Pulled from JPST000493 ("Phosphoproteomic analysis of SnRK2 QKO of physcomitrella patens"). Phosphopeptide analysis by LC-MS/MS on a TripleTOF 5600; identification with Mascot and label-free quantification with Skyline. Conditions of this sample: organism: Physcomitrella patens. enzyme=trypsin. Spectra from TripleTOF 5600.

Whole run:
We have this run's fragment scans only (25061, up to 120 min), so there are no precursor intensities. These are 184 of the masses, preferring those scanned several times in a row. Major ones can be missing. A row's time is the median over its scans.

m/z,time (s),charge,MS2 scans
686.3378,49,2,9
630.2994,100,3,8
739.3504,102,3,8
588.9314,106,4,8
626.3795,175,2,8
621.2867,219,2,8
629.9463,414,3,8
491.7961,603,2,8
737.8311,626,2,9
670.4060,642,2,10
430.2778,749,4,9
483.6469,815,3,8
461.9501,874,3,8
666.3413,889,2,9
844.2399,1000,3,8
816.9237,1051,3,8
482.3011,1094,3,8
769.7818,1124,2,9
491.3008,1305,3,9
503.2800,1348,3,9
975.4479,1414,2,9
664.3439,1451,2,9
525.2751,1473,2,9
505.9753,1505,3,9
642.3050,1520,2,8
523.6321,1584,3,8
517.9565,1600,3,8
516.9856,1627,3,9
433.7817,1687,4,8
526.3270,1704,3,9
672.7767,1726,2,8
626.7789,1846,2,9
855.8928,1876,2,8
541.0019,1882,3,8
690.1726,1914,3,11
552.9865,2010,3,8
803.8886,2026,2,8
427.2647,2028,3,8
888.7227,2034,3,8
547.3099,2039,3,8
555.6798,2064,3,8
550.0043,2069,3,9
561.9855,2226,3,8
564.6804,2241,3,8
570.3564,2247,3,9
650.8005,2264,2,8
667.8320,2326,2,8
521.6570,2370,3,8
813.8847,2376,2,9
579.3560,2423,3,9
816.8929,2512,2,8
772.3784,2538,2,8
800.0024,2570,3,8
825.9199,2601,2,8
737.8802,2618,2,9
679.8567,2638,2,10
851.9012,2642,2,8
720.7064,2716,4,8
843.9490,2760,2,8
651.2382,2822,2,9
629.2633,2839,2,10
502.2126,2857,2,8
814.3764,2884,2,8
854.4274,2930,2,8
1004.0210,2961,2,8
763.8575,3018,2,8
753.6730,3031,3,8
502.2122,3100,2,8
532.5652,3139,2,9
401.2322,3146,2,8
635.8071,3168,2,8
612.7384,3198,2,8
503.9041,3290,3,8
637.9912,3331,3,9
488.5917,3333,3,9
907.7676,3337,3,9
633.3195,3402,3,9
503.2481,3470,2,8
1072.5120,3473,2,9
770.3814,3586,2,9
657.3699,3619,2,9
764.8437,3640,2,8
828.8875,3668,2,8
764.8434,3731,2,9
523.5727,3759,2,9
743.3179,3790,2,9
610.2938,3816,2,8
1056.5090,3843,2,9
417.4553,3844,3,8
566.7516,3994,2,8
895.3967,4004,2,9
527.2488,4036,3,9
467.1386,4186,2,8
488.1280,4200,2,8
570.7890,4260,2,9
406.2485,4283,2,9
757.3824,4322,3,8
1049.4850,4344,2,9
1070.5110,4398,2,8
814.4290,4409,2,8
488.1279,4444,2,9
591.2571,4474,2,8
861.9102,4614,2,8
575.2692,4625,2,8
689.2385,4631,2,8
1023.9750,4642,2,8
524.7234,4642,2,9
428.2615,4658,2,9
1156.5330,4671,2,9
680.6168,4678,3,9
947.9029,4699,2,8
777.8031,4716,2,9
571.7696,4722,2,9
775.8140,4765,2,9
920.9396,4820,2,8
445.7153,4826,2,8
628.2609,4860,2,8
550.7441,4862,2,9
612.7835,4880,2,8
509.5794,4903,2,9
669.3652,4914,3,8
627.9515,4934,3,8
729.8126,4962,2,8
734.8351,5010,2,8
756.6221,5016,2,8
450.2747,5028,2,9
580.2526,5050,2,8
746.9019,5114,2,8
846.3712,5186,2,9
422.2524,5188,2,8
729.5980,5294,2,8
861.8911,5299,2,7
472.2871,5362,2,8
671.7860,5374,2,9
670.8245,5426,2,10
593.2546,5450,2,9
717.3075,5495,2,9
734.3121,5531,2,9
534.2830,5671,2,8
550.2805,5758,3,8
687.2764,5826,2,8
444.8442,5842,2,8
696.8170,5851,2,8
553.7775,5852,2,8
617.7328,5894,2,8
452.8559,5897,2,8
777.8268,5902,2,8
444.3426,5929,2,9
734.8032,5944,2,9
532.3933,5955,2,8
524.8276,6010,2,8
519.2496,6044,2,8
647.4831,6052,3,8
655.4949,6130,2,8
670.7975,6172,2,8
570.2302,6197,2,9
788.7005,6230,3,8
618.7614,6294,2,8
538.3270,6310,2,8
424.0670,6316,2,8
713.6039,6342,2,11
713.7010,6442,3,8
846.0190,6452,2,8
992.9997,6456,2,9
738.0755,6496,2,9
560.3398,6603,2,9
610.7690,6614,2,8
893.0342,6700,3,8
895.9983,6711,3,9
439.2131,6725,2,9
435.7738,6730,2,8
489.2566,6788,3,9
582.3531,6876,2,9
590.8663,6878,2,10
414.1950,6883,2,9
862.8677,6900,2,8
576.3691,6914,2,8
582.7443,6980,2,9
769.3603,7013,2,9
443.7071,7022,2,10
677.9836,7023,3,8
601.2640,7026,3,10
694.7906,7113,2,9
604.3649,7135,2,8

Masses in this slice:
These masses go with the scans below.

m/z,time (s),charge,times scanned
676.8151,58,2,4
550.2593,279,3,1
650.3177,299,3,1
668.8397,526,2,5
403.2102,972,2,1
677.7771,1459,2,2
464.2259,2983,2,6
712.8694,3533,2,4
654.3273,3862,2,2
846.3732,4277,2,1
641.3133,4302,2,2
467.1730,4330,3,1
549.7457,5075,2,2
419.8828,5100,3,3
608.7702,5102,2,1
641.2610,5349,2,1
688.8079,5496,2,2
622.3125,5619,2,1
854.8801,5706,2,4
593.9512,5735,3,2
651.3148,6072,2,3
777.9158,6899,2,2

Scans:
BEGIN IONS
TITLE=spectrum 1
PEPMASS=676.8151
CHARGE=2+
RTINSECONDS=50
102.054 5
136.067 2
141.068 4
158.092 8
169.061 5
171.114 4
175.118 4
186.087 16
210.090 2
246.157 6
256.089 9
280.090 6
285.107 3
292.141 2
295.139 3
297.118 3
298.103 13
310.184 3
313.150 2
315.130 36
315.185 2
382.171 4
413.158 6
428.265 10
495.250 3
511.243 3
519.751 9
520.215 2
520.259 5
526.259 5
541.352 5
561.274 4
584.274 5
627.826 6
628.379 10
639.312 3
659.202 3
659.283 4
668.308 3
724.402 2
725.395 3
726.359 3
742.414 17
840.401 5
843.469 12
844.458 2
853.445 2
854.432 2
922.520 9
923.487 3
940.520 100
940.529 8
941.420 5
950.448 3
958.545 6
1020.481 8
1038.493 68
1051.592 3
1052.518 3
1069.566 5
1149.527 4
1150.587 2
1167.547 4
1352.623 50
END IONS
Top candidate: NAEPTNSLLS[+79.9663]AR
Confidence: 0.99
Assigned peaks: 102.054 imm E, 158.092 a2, 169.061 b2-NH3, 175.118 y1, 186.087 b2, 246.157 y2, 295.139 PTN-H2O internal, 297.118 b3-H2O, 298.103 b3-NH3, 313.150 PTN internal, 315.130 b3, 413.158 y3, 428.265 y4-H3PO4, 511.243 y9-NH3++, 519.751 y9++, 541.352 y5-H3PO4, 584.274 y10++, 627.826 prec-H3PO4++, 628.379 y6-H3PO4, 639.312 y5, 668.308 prec-NH3++, 726.359 y6, 742.414 y7-H3PO4, 840.401 y7, 843.469 y8-H3PO4, 940.520 y9-H3PO4, 1020.481 y9-H2O, 1038.493 y9, 1069.566 y10-H3PO4, 1149.527 y10-H2O, 1167.547 y10, 1352.623 prec

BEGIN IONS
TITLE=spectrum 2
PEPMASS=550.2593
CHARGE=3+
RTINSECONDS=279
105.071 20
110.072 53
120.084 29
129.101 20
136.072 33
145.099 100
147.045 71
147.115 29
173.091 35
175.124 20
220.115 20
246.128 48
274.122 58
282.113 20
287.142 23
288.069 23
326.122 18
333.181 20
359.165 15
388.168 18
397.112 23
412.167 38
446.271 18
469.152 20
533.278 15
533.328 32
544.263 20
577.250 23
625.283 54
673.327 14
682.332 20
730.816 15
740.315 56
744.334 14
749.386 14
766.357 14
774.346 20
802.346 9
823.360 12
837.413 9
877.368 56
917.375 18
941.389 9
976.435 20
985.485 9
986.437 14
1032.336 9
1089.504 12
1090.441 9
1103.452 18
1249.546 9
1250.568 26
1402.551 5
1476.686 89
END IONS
Top candidate: TANIC[+57.0215]LVHYEDGEK
Confidence: 0.99
Assigned peaks: 110.072 imm H, 129.101 y1-H2O, 145.099 a2, 147.115 y1, 173.091 b2, 246.128 IC[+57.0215]-CO internal, 274.122 IC[+57.0215] internal, 333.181 y3, 388.168 NIC[+57.0215] internal, 544.263 prec-H2O+++, 577.250 y5, 625.283 y10++, 673.327 b6, 740.315 y6, 877.368 y7, 976.435 y8, 1089.504 y9, 1249.546 y10, 1476.686 y12

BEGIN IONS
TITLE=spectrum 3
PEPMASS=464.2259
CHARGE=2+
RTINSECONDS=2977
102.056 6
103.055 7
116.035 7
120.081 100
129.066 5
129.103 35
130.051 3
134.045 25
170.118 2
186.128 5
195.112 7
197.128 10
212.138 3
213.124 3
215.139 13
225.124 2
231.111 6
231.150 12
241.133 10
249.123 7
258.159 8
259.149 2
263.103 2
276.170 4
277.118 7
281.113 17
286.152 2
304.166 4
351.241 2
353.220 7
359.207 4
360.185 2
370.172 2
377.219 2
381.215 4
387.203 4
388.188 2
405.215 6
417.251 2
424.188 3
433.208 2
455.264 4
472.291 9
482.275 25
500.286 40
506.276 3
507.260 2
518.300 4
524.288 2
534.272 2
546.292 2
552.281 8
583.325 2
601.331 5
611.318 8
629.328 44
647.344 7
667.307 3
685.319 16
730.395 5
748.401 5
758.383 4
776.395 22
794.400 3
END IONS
Top candidate: KNS[+79.9663]FVPR
Confidence: 0.45
Alternative assignments: other (confidence 0.55)
Assigned peaks: 120.081 imm F, 518.300 y4, 667.307 y5-H2O, 685.319 y5

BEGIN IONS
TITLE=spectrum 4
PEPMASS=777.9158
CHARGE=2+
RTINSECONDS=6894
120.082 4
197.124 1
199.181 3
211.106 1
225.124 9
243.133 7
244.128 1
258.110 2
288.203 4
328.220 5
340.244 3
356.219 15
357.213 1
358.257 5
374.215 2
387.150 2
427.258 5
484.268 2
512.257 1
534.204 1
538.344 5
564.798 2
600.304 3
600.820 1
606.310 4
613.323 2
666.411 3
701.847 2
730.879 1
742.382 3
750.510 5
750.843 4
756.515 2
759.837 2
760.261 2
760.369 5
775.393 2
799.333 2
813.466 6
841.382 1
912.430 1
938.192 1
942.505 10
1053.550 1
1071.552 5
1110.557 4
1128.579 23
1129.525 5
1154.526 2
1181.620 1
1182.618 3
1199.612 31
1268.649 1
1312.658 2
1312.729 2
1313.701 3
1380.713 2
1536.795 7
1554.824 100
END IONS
Top candidate: [+42.0106]-SLIAGEEFQHILR
Confidence: 0.99
Assigned peaks: 120.082 imm F, 225.124 b2-H2O, 243.133 b2, 258.110 AGE internal, 288.203 y2, 328.220 a3, 356.219 b3, 387.150 AGEE internal, 427.258 b4, 484.268 b5, 538.344 y4, 564.798 y9++, 600.304 y10++, 613.323 b6, 666.411 y5, 813.466 y6, 942.505 y7, 1053.550 y8-H2O, 1071.552 y8, 1110.557 y9-H2O, 1128.579 y9, 1154.526 b10, 1181.620 y10-H2O, 1199.612 y10, 1380.713 b12, 1554.824 prec

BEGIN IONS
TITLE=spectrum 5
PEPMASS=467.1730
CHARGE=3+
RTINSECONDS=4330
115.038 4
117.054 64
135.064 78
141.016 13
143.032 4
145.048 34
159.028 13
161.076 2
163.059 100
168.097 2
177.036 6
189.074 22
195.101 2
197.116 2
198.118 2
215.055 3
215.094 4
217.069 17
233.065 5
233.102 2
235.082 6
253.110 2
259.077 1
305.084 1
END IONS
Top candidate: none found

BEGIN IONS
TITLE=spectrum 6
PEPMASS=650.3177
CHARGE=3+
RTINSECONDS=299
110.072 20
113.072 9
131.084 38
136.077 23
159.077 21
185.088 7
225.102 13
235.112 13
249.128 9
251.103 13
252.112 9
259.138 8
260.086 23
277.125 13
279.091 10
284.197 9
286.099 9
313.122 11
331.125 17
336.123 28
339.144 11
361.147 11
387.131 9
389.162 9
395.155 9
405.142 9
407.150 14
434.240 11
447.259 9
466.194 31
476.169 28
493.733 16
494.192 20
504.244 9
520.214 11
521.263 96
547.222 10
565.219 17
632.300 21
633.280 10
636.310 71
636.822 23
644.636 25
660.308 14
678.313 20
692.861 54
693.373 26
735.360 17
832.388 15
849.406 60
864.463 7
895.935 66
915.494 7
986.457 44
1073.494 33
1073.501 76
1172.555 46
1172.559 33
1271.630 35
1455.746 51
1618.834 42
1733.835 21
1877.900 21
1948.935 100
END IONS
Top candidate: ASGDYAIVVSHNVDSGTTR
Confidence: 0.99
Assigned peaks: 110.072 imm H, 131.084 a2, 136.077 imm Y, 159.077 b2, 259.138 y2-NH3, 260.086 SGD internal, 284.197 AIV internal, 331.125 b4, 434.240 y4, 447.259 YAIV internal, 466.194 a5, 476.169 b5-H2O, 493.733 y9++, 494.192 b5, 504.244 y5-NH3, 521.263 y5, 547.222 b6-H2O, 565.219 b6, 636.310 y12++, 644.636 prec-NH3+++, 660.308 b7-H2O, 678.313 b7, 692.861 y13++, 735.360 y7, 832.388 y8-NH3, 849.406 y8, 895.935 y17++, 986.457 y9, 1073.494 y10, 1172.559 y11, 1271.630 y12, 1455.746 y14, 1618.834 y15, 1733.835 y16, 1877.900 y18, 1948.935 prec

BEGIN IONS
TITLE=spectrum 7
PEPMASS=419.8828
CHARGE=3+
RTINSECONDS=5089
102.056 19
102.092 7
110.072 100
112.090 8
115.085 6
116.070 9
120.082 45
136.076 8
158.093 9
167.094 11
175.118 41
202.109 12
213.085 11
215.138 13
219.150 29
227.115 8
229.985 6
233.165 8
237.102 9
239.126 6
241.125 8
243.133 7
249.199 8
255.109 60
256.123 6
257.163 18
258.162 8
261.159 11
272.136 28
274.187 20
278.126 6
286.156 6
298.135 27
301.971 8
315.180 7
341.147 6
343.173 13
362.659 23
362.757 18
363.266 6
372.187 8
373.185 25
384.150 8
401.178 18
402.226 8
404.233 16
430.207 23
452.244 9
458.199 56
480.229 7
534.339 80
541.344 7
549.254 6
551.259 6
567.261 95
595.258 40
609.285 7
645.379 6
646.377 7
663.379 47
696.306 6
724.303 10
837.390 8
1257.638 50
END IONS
Top candidate: DREGHELFVR
Confidence: 0.99
Assigned peaks: 102.056 imm E, 110.072 imm H, 120.082 imm F, 158.093 y1-NH3, 175.118 y1, 215.138 EL-CO internal, 233.165 LF-CO internal, 243.133 EL internal, 255.109 b2-NH3, 257.163 y2-NH3, 261.159 LF internal, 272.136 b2, 274.187 y2, 298.135 b5++, 343.173 REG internal, 362.659 b6++, 373.185 a3, 384.150 b3-NH3, 401.178 b3, 404.233 y3-NH3, 430.207 a4, 458.199 b4, 480.229 REGH internal, 534.339 y4, 567.261 a5, 595.258 b5, 645.379 y5-H2O, 663.379 y5, 696.306 a6, 724.303 b6, 837.390 b7, 1257.638 prec

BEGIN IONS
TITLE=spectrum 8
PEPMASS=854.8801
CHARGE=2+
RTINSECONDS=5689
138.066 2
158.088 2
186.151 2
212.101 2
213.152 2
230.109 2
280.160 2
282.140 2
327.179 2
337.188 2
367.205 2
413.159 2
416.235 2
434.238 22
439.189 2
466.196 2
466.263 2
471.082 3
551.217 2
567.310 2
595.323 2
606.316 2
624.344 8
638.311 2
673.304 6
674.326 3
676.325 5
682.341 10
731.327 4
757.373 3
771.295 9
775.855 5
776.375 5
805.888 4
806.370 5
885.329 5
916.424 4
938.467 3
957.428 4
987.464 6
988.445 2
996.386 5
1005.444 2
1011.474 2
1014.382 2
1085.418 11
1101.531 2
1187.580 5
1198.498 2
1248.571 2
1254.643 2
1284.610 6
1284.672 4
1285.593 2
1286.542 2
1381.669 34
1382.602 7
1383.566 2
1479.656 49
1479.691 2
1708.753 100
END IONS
Top candidate: SAAPPSIAENPSSSS[+79.9663]AR
Confidence: 0.75
Alternative assignments: SAAPPSIAENPSSS[+79.9663]SAR (confidence 0.10); SAAPPSIAENPSS[+79.9663]SSAR (confidence 0.05); SAAPPSIAENPS[+79.9663]SSSAR (confidence 0.05)
The fragments leave the site open.
Assigned peaks, assuming the first: 212.101 b3-H2O, 337.188 AAPP internal, 413.159 y3, 606.316 b7-H2O, 624.344 b7, 731.327 y14-H2O++, 771.295 y7, 775.855 y15++, 805.888 prec-H3PO4++, 885.329 y8, 916.424 y9-H3PO4, 938.467 b10, 987.464 y10-H3PO4, 996.386 y9-H2O, 1014.382 y9, 1085.418 y10, 1187.580 y12-H3PO4, 1198.498 y11, 1284.610 y13-H3PO4, 1381.669 y14-H3PO4, 1382.602 y13, 1479.656 y14, 1708.753 prec

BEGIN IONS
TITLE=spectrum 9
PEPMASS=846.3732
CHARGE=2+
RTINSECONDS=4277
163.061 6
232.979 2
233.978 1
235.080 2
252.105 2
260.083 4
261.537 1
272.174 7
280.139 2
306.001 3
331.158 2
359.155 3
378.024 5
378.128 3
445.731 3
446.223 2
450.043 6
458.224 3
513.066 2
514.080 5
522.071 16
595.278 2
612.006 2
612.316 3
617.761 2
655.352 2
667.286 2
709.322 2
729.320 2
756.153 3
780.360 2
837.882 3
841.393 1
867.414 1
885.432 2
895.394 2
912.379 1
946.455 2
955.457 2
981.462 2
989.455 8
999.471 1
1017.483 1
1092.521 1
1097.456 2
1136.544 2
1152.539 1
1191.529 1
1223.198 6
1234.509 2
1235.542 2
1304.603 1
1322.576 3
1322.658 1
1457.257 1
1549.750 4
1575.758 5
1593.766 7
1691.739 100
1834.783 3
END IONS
Top candidate: SGDVVHNADGTVTS[+79.9663]PR
Confidence: 0.85
Alternative assignments: SGDVVHNADGTVT[+79.9663]SPR (confidence 0.10)
The fragments leave the site open.
Assigned peaks, assuming the first: 260.083 b3, 272.174 y2, 331.158 a4, 359.155 b4, 458.224 b5, 595.278 b6, 617.761 y11++, 667.286 y12++, 709.322 b7, 780.360 b8, 885.432 y9-H3PO4, 895.394 b9, 912.379 y8, 999.471 y10-H3PO4, 1097.456 y10, 1136.544 y11-H3PO4, 1152.539 b12, 1234.509 y11, 1235.542 b13-H2O, 1322.576 b14-H3PO4, 1691.739 prec

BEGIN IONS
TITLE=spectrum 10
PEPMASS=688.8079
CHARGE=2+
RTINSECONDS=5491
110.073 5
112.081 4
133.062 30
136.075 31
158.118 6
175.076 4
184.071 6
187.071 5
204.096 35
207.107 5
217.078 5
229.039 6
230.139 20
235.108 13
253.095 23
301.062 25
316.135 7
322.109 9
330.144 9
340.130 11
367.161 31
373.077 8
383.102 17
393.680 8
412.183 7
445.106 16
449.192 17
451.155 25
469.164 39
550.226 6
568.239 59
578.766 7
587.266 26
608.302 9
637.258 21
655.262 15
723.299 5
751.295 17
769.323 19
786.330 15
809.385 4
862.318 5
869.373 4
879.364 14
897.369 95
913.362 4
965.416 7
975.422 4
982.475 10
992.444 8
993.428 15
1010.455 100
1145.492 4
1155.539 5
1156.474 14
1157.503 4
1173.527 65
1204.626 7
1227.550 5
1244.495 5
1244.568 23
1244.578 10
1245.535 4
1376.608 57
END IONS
Top candidate: DHSEVSNQLYAN
Confidence: 0.99
Assigned peaks: 110.073 imm H, 133.062 y1, 136.075 imm Y, 187.071 y2-NH3, 204.096 y2, 235.108 YA internal, 253.095 b2, 322.109 b3-H2O, 330.144 SNQ internal, 340.130 b3, 367.161 y3, 449.192 b8++, 451.155 b4-H2O, 469.164 b4, 550.226 b5-H2O, 568.239 b5, 587.266 b10++, 608.302 y5, 637.258 b6-H2O, 655.262 b6, 751.295 b7-H2O, 769.323 b7, 809.385 y7, 879.364 b8-H2O, 897.369 b8, 992.444 b9-H2O, 993.428 b9-NH3, 1010.455 b9, 1156.474 b10-NH3, 1173.527 b10, 1227.550 b11-NH3, 1244.568 b11, 1376.608 prec

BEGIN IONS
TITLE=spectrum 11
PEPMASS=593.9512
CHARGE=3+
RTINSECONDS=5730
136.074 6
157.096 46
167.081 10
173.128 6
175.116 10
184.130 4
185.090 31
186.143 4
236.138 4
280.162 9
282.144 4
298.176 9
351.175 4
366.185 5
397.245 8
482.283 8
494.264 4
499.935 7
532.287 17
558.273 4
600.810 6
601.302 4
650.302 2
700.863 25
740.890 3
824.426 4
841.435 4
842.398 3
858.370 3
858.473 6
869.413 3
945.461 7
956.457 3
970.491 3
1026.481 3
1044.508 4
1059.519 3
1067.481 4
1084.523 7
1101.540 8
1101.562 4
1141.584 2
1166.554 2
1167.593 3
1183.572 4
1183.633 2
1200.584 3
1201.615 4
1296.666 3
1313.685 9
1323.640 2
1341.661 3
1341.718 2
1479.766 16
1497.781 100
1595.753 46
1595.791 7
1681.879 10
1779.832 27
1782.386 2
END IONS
Top candidate: SPPSIVNESSGQVS[+79.9663]RR
Confidence: 0.45
Alternative assignments: SPPSIVNESS[+79.9663]GQVSRR (confidence 0.30); SPPSIVNES[+79.9663]SGQVSRR (confidence 0.25)
The fragments leave the site open.
Assigned peaks, assuming the first: 157.096 a2, 167.081 b2-H2O, 175.116 y1, 185.090 b2, 282.144 b3, 298.176 PSI internal, 397.245 PSIV internal, 600.810 y11-H3PO4++, 700.863 y13-H3PO4++, 824.426 b8, 869.413 y7, 1067.481 y9-H2O, 1101.540 y10-H3PO4, 1166.554 b12-NH3, 1183.572 b12, 1200.584 y11-H3PO4, 1313.685 y12-H3PO4, 1497.781 y14-H3PO4, 1595.753 y14, 1779.832 prec

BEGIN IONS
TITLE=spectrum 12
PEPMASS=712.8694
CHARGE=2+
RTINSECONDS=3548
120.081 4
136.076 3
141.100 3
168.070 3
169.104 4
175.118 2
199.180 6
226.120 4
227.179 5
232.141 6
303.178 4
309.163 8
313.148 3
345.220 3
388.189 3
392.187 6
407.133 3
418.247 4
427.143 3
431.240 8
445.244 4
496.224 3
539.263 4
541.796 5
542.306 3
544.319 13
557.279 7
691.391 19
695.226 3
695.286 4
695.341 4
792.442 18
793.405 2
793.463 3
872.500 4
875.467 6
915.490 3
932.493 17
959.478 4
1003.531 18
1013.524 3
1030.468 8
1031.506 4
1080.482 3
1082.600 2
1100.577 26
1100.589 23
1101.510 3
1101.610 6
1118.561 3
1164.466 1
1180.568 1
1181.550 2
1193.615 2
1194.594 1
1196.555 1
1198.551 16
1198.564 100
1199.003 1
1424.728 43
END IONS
Top candidate: IIPAGT[+79.9663]TFLQAGR
Confidence: 0.98
Assigned peaks: 120.081 imm F, 175.118 y1, 199.180 a2, 226.120 PAG internal, 227.179 b2, 232.141 y2, 303.178 y3, 407.133 PAGT[+79.9663] internal, 431.240 y4, 544.319 y5, 691.391 y6, 792.442 y7, 875.467 y8-H3PO4, 932.493 y9-H3PO4, 1003.531 y10-H3PO4, 1030.468 y9, 1100.589 y11-H3PO4, 1101.510 y10, 1180.568 y11-H2O, 1181.550 y11-NH3, 1193.615 b11, 1198.564 y11, 1424.728 prec

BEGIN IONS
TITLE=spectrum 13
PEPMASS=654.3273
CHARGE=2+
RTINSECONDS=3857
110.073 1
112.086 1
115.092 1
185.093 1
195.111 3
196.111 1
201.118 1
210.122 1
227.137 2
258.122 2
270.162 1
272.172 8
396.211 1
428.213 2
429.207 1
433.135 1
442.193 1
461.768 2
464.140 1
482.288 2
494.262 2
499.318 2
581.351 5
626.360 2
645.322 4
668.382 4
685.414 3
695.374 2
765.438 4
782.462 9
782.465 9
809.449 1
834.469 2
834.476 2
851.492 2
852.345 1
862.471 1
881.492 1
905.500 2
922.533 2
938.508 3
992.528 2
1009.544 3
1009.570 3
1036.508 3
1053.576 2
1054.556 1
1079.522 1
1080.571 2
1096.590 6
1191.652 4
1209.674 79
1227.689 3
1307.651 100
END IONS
Top candidate: ISSAS[+79.9663]PSVARPR
Confidence: 0.95
Assigned peaks: 112.086 imm R-NH3, 272.172 y2, 428.213 b5-H3PO4, 461.768 y9-H3PO4++, 482.288 y4-NH3, 499.318 y4, 581.351 y5-NH3, 645.322 prec-H2O++, 668.382 y6-NH3, 685.414 y6, 765.438 y7-NH3, 782.462 y7, 851.492 y8-H3PO4, 922.533 y9-H3PO4, 938.508 b10-H3PO4, 1009.544 y10-H3PO4, 1096.590 y11-H3PO4, 1307.651 prec

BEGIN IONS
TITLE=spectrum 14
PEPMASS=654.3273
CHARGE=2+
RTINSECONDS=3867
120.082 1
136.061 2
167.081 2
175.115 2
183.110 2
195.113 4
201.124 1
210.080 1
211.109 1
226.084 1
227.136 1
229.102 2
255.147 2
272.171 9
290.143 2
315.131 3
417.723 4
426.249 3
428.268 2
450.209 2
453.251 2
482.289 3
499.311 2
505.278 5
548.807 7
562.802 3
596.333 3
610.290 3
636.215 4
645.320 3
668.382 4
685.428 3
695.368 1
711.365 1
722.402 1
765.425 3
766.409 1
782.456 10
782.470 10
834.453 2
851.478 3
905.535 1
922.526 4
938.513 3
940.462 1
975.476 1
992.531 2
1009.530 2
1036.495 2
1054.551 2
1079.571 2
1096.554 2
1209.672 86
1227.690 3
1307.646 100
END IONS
Same precursor as scan 13 and at about the same time. Shared peaks include scan 13's y2, y4 and y7.
Top candidate: ISSAS[+79.9663]PSVARPR
Confidence: 0.98
Assigned peaks: 175.115 y1, 183.110 b2-H2O, 201.124 b2, 255.147 y2-NH3, 272.171 y2, 426.249 y8-H3PO4++, 428.268 y3, 482.289 y4-NH3, 499.311 y4, 505.278 y10-H3PO4++, 548.807 y11-H3PO4++, 645.320 prec-H2O++, 668.382 y6-NH3, 711.365 b8-H3PO4, 765.425 y7-NH3, 782.470 y7, 851.478 y8-H3PO4, 922.526 y9-H3PO4, 938.513 b10-H3PO4, 1036.495 b10, 1307.646 prec

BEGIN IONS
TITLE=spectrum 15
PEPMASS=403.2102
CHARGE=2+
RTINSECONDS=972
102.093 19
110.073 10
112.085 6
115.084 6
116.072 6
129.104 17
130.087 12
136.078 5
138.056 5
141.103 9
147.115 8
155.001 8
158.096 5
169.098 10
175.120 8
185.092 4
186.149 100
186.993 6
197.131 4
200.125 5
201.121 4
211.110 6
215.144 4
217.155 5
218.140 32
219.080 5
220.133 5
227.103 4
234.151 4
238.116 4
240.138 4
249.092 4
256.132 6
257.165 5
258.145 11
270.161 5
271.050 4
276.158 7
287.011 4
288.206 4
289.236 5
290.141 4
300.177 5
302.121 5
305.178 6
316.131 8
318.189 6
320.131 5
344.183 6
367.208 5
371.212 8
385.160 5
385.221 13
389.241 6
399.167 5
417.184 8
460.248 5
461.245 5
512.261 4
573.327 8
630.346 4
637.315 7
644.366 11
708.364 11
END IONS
Top candidate: PAM[+15.9949]TIEK
Confidence: 0.85
Alternative assignments: other (confidence 0.15)
Assigned peaks: 129.104 y1-H2O, 130.087 y1-NH3, 141.103 a2, 147.115 y1, 169.098 b2, 258.145 y2-H2O, 276.158 y2, 316.131 b3, 371.212 prec-CH4SO++, 389.241 y3, 399.167 b4-H2O, 417.184 b4, 512.261 b5-H2O, 573.327 y5-CH4SO, 637.315 y5, 644.366 y6-CH4SO, 708.364 y6

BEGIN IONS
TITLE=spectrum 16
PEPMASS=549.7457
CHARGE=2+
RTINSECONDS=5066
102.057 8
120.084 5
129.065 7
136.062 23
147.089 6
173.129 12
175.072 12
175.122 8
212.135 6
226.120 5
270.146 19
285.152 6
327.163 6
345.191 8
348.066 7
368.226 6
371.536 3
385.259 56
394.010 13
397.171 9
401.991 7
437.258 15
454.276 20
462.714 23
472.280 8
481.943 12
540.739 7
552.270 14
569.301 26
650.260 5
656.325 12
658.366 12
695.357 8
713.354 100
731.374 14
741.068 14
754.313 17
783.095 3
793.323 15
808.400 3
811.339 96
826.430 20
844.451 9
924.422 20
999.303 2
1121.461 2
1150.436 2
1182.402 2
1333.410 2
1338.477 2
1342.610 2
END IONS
Top candidate: SSLGSDS[+79.9663]PLR
Confidence: 0.99
Assigned peaks: 175.072 b2, 175.122 y1, 270.146 b3-H2O, 285.152 y5-H3PO4++, 327.163 b4-H2O, 368.226 y3-NH3, 385.259 y3, 397.171 y7-H2O++, 454.276 y4-H3PO4, 462.714 y8++, 540.739 prec-H2O++, 569.301 y5-H3PO4, 650.260 y5-NH3, 713.354 y7-H3PO4, 754.313 y6, 793.323 y7-H2O, 811.339 y7, 924.422 y8

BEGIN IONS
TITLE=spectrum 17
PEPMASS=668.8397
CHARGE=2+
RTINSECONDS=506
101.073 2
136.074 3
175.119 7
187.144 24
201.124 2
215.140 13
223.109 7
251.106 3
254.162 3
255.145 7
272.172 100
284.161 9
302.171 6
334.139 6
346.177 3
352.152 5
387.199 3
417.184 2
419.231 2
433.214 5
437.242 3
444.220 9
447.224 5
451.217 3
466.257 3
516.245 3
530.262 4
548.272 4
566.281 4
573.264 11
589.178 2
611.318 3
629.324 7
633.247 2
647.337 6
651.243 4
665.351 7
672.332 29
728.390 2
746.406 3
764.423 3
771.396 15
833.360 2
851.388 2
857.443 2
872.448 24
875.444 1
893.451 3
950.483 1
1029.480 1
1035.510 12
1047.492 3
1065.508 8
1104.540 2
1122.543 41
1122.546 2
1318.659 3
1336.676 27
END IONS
Top candidate: TLSYTVVEGDPR
Confidence: 0.99
Assigned peaks: 136.074 imm Y, 175.119 y1, 187.144 a2, 201.124 LS internal, 215.140 b2, 254.162 y2-H2O, 255.145 y2-NH3, 272.172 y2, 284.161 b3-H2O, 302.171 b3, 334.139 SYT-H2O internal, 352.152 SYT internal, 387.199 y3, 444.220 y4, 447.224 b4-H2O, 451.217 SYTV internal, 548.272 b5-H2O, 566.281 b5, 573.264 y5, 647.337 b6-H2O, 665.351 b6, 672.332 y6, 746.406 b7-H2O, 764.423 b7, 771.396 y7, 872.448 y8, 875.444 b8-H2O, 950.483 b9, 1035.510 y9, 1047.492 b10-H2O, 1065.508 b10, 1104.540 y10-H2O, 1122.543 y10, 1336.676 prec

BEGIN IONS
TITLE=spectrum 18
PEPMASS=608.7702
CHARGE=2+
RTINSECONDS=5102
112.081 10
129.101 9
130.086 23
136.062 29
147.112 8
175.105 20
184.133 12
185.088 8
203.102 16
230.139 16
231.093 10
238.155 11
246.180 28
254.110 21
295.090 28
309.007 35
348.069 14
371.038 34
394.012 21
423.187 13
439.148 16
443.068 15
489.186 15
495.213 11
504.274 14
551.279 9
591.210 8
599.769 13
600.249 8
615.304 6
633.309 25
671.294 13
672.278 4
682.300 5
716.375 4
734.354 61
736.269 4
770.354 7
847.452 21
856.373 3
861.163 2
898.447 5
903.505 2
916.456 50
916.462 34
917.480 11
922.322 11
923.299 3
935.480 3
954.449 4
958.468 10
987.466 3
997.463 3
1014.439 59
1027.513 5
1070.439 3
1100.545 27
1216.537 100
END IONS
Top candidate: TTS[+79.9663]LTEEEVK
Confidence: 0.99
Assigned peaks: 129.101 y1-H2O, 130.086 y1-NH3, 147.112 y1, 175.105 a2, 203.102 b2, 246.180 y2, 489.186 TEEE internal, 504.274 y4, 599.769 prec-H2O++, 600.249 prec-NH3++, 615.304 b6-H3PO4, 633.309 y5, 734.354 y6, 847.452 y7, 916.462 y8-H3PO4, 1014.439 y8, 1070.439 b9, 1216.537 prec

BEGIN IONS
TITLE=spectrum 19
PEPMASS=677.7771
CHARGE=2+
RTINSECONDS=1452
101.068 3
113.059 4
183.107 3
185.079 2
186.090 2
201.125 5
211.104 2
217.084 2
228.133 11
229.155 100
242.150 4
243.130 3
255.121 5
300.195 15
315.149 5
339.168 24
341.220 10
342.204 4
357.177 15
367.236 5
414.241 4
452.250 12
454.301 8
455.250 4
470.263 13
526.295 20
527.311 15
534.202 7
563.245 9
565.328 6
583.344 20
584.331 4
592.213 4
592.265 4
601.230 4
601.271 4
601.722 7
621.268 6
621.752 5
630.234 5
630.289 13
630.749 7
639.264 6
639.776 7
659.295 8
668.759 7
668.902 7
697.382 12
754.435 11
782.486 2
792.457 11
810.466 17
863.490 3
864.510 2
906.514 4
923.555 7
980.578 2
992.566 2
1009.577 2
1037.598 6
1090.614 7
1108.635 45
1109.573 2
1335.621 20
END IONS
Top candidate: no peptide assigned

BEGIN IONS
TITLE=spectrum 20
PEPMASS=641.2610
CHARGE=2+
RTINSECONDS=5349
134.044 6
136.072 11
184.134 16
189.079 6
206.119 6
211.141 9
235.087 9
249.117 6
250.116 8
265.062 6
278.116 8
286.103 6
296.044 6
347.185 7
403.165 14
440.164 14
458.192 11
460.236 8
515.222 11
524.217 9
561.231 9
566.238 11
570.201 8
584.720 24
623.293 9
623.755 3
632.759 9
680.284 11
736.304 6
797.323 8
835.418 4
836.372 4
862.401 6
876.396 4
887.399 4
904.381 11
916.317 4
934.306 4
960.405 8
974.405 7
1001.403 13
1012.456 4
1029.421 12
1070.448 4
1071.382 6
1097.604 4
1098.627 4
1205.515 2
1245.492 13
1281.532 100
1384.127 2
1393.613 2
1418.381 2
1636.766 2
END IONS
Top candidate: IPS[+79.9663]PAHNYSTD
Confidence: 0.99
Assigned peaks: 134.044 y1, 211.141 b2, 515.222 b9-H2O++, 524.217 b9++, 566.238 b10-NH3++, 584.720 y10++, 632.759 prec-NH3++, 736.304 y6, 797.323 b7, 904.381 y8, 960.405 b8, 1029.421 b9-H2O, 1070.448 y10-H3PO4, 1071.382 y9

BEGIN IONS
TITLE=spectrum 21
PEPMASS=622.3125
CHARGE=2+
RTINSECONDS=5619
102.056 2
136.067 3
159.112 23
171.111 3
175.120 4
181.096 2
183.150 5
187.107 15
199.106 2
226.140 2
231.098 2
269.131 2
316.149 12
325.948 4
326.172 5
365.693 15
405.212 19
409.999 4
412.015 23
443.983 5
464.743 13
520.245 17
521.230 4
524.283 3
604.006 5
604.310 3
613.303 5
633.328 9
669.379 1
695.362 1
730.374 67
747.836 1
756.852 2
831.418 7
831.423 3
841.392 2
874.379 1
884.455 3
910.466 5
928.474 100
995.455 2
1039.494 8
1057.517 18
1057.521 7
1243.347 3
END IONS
Top candidate: SVEPTPLDTER
Confidence: 0.99
Assigned peaks: 102.056 imm E, 159.112 a2, 175.120 y1, 187.107 b2, 231.098 TE internal, 316.149 b3, 326.172 VEP internal, 365.693 y6++, 405.212 y3, 464.743 y8++, 520.245 y4, 613.303 prec-H2O++, 633.328 y5, 730.374 y6, 831.423 y7, 910.466 y8-H2O, 928.474 y8, 1039.494 y9-H2O, 1057.517 y9

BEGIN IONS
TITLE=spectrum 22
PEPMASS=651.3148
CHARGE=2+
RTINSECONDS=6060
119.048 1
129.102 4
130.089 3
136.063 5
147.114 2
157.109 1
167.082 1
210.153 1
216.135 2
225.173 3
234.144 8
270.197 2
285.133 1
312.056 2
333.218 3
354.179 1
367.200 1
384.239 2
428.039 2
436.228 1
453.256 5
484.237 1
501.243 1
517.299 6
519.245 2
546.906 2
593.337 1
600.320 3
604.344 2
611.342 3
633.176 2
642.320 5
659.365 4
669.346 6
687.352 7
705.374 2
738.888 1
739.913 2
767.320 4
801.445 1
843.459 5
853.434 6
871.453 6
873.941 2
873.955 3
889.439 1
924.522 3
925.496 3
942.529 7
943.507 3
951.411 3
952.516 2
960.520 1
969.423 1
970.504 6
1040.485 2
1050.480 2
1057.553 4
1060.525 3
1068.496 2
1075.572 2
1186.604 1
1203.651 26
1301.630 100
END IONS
Top candidate: RLNS[+79.9663]FSPSVSK
Confidence: 0.90
Alternative assignments: RLNSFS[+79.9663]PSVSK (confidence 0.05)
The fragments leave the site open.
Assigned peaks, assuming the first: 129.102 y1-H2O, 130.089 y1-NH3, 147.114 y1, 216.135 y2-H2O, 234.144 y2, 270.197 b2, 333.218 y3, 367.200 y7-H2O++, 384.239 b3, 436.228 b8-H3PO4++, 453.256 b4-H3PO4, 517.299 y5, 600.320 b5-H3PO4, 604.344 y6, 642.320 prec-H2O++, 687.352 b6-H3PO4, 767.320 b6-H2O, 871.453 b8-H3PO4, 951.411 b8-H2O, 969.423 b8, 970.504 b9-H3PO4, 1050.480 b9-H2O, 1057.553 b10-H3PO4, 1068.496 b9, 1301.630 prec

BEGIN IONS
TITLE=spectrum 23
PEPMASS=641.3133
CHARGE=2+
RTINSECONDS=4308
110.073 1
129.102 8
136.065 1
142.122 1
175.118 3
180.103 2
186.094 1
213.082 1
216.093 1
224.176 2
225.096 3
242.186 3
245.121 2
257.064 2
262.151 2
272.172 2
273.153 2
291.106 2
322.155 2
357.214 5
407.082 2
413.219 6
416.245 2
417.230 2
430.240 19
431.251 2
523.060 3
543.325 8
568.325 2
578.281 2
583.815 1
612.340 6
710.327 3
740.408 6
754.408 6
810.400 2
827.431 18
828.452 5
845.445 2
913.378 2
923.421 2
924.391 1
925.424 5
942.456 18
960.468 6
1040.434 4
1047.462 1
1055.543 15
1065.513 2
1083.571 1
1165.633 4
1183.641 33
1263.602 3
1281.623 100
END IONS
Top candidate: KLDSQS[+79.9663]LPASR
Confidence: 0.99
Assigned peaks: 175.118 y1, 224.176 b2-H2O, 242.186 b2, 245.121 y2-NH3, 262.151 y2, 357.214 b3, 413.219 y4-NH3, 430.240 y4, 543.325 y5, 612.340 y6-H3PO4, 710.327 y6, 740.408 y7-H3PO4, 754.408 b7-H3PO4, 827.431 y8-H3PO4, 925.424 y8, 942.456 y9-H3PO4, 1040.434 y9, 1055.543 y10-H3PO4, 1281.623 prec

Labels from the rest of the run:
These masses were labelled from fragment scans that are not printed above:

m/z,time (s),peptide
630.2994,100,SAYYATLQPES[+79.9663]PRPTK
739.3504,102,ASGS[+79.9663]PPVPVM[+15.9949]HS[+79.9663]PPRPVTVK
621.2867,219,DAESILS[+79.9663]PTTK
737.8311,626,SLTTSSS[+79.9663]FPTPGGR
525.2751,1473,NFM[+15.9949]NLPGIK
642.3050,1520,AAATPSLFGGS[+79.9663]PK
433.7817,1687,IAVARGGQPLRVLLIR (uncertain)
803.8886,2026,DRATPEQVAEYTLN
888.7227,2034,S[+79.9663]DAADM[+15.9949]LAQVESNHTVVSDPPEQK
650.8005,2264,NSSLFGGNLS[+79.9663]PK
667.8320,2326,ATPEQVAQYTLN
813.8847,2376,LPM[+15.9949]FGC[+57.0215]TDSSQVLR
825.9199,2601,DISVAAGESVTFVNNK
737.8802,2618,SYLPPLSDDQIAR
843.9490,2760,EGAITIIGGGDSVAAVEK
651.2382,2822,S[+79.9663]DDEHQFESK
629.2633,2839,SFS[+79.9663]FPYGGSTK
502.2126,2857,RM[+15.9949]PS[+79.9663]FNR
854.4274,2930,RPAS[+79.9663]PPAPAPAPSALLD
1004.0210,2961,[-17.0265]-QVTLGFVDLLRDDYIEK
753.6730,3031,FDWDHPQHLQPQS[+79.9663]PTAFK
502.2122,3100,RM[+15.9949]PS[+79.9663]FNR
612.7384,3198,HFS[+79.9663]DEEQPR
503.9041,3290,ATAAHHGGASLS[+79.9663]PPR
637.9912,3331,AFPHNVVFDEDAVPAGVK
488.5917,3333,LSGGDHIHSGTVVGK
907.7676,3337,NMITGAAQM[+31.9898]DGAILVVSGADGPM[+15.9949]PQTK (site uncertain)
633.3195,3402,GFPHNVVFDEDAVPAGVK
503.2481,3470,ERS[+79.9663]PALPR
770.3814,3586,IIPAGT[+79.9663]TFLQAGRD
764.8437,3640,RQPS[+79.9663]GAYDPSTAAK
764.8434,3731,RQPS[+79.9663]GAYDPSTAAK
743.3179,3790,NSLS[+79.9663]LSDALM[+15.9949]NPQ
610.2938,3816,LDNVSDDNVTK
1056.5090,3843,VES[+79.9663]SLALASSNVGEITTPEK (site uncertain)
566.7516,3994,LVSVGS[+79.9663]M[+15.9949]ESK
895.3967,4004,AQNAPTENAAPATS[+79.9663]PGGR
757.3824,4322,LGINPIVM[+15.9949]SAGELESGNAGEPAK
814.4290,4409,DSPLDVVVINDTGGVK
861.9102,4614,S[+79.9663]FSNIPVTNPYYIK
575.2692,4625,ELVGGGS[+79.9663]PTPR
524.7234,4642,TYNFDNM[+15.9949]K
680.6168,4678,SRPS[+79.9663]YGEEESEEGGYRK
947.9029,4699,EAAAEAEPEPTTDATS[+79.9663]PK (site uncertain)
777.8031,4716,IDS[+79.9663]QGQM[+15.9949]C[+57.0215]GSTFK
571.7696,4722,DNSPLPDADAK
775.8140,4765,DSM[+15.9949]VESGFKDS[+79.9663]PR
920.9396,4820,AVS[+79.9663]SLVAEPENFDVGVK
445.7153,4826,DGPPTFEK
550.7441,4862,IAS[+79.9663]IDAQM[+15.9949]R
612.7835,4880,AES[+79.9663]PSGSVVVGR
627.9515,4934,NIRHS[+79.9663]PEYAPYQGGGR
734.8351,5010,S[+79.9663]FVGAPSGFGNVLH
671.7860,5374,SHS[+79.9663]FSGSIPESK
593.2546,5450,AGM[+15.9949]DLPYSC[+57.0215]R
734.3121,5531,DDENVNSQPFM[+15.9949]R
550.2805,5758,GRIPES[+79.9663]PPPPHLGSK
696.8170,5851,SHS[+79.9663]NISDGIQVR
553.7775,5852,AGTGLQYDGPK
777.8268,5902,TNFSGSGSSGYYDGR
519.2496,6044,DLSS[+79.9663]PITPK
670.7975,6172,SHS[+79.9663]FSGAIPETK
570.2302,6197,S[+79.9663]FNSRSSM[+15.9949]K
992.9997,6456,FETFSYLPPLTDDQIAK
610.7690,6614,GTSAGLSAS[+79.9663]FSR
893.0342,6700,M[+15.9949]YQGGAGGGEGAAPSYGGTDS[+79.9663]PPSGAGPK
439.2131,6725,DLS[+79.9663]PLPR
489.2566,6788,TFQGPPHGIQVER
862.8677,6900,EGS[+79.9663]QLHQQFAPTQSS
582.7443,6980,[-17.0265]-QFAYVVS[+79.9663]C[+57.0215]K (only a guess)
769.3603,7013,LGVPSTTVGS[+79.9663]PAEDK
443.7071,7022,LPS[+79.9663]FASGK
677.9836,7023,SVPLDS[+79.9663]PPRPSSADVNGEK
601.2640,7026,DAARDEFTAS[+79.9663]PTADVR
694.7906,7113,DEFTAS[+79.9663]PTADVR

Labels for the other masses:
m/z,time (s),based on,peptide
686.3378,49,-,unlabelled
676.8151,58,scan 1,NAEPTNSLLS[+79.9663]AR
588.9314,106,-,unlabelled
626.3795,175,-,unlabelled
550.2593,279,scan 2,TANIC[+57.0215]LVHYEDGEK
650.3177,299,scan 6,ASGDYAIVVSHNVDSGTTR
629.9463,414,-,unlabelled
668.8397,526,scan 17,TLSYTVVEGDPR
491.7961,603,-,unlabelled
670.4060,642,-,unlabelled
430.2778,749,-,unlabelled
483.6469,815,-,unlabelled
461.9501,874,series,"likely a PEG-type polymer or detergent, one of a series with steps of C2H4O"
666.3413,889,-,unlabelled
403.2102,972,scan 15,PAM[+15.9949]TIEK
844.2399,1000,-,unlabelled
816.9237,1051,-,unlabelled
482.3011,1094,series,"likely a PEG-type polymer or detergent, one of a series with steps of C2H4O"
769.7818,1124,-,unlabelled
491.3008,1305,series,"likely a PEG-type polymer or detergent, one of a series with steps of C2H4O"
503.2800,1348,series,"likely a PEG-type polymer or detergent, one of a series with steps of C2H4O"
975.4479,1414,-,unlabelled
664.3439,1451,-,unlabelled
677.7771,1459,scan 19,unlabelled
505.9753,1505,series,"likely a PEG-type polymer or detergent, one of a series with steps of C2H4O"
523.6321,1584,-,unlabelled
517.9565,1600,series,"likely a PEG-type polymer or detergent, one of a series with steps of C2H4O"
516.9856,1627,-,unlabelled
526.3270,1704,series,"likely a PEG-type polymer or detergent, one of a series with steps of C2H4O"
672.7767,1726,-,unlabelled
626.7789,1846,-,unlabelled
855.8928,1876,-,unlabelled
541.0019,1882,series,"likely a PEG-type polymer or detergent, one of a series with steps of C2H4O"
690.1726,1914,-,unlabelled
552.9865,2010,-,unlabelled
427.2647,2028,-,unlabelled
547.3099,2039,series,"likely a PEG-type polymer or detergent, one of a series with steps of C2H4O"
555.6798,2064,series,"likely a PEG-type polymer or detergent, one of a series with steps of C2H4O"
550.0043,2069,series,"likely a PEG-type polymer or detergent, one of a series with steps of C2H4O"
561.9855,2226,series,"likely a PEG-type polymer or detergent, one of a series with steps of C2H4O"
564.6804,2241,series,"likely a PEG-type polymer or detergent, one of a series with steps of C2H4O"
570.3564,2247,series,"likely a PEG-type polymer or detergent, one of a series with steps of C2H4O"
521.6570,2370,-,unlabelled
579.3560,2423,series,"likely a PEG-type polymer or detergent, one of a series with steps of C2H4O"
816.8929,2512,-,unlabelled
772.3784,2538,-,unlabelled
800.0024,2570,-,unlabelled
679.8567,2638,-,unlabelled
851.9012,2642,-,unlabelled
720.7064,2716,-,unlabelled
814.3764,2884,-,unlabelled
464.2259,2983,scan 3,KNS[+79.9663]FVPR (only a guess)
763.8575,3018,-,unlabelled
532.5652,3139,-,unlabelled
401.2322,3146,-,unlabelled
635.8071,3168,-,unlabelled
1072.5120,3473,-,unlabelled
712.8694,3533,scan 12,IIPAGT[+79.9663]TFLQAGR
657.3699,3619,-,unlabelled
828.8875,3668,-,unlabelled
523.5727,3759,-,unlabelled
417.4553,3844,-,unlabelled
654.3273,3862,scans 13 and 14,ISSAS[+79.9663]PSVARPR
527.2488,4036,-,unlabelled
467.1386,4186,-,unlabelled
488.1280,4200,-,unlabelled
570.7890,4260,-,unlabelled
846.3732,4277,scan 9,SGDVVHNADGTVTS[+79.9663]PR (site uncertain)
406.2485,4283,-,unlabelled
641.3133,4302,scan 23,KLDSQS[+79.9663]LPASR
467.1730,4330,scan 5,unlabelled
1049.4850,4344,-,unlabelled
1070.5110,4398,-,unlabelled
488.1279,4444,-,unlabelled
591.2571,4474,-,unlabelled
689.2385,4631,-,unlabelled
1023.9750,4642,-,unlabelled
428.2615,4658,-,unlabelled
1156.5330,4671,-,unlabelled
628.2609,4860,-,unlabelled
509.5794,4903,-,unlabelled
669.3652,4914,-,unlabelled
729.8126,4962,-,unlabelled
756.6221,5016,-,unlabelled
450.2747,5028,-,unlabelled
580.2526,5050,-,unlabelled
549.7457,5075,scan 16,SSLGSDS[+79.9663]PLR
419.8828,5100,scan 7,DREGHELFVR
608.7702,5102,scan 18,TTS[+79.9663]LTEEEVK
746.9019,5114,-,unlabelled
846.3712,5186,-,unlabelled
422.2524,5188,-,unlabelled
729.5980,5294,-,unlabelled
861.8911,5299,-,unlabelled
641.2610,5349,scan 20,IPS[+79.9663]PAHNYSTD
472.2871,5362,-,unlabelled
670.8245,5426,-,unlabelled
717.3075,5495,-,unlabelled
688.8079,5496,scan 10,DHSEVSNQLYAN
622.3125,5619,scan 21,SVEPTPLDTER
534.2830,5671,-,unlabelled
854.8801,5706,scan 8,SAAPPSIAENPSSSS[+79.9663]AR (site uncertain)
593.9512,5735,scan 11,SPPSIVNESSGQVS[+79.9663]RR (site uncertain)
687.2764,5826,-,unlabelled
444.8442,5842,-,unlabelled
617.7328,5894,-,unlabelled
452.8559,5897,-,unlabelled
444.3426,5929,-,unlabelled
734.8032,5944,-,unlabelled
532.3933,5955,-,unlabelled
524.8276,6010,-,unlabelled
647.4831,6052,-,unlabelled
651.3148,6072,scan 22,RLNS[+79.9663]FSPSVSK (site uncertain)
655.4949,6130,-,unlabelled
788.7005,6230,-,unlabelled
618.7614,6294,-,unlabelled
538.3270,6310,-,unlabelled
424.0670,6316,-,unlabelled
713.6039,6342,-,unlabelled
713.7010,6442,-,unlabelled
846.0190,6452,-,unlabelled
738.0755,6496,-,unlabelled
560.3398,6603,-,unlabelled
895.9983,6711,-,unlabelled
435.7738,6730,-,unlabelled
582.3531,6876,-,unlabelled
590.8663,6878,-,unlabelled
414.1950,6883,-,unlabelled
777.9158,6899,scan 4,[+42.0106]-SLIAGEEFQHILR
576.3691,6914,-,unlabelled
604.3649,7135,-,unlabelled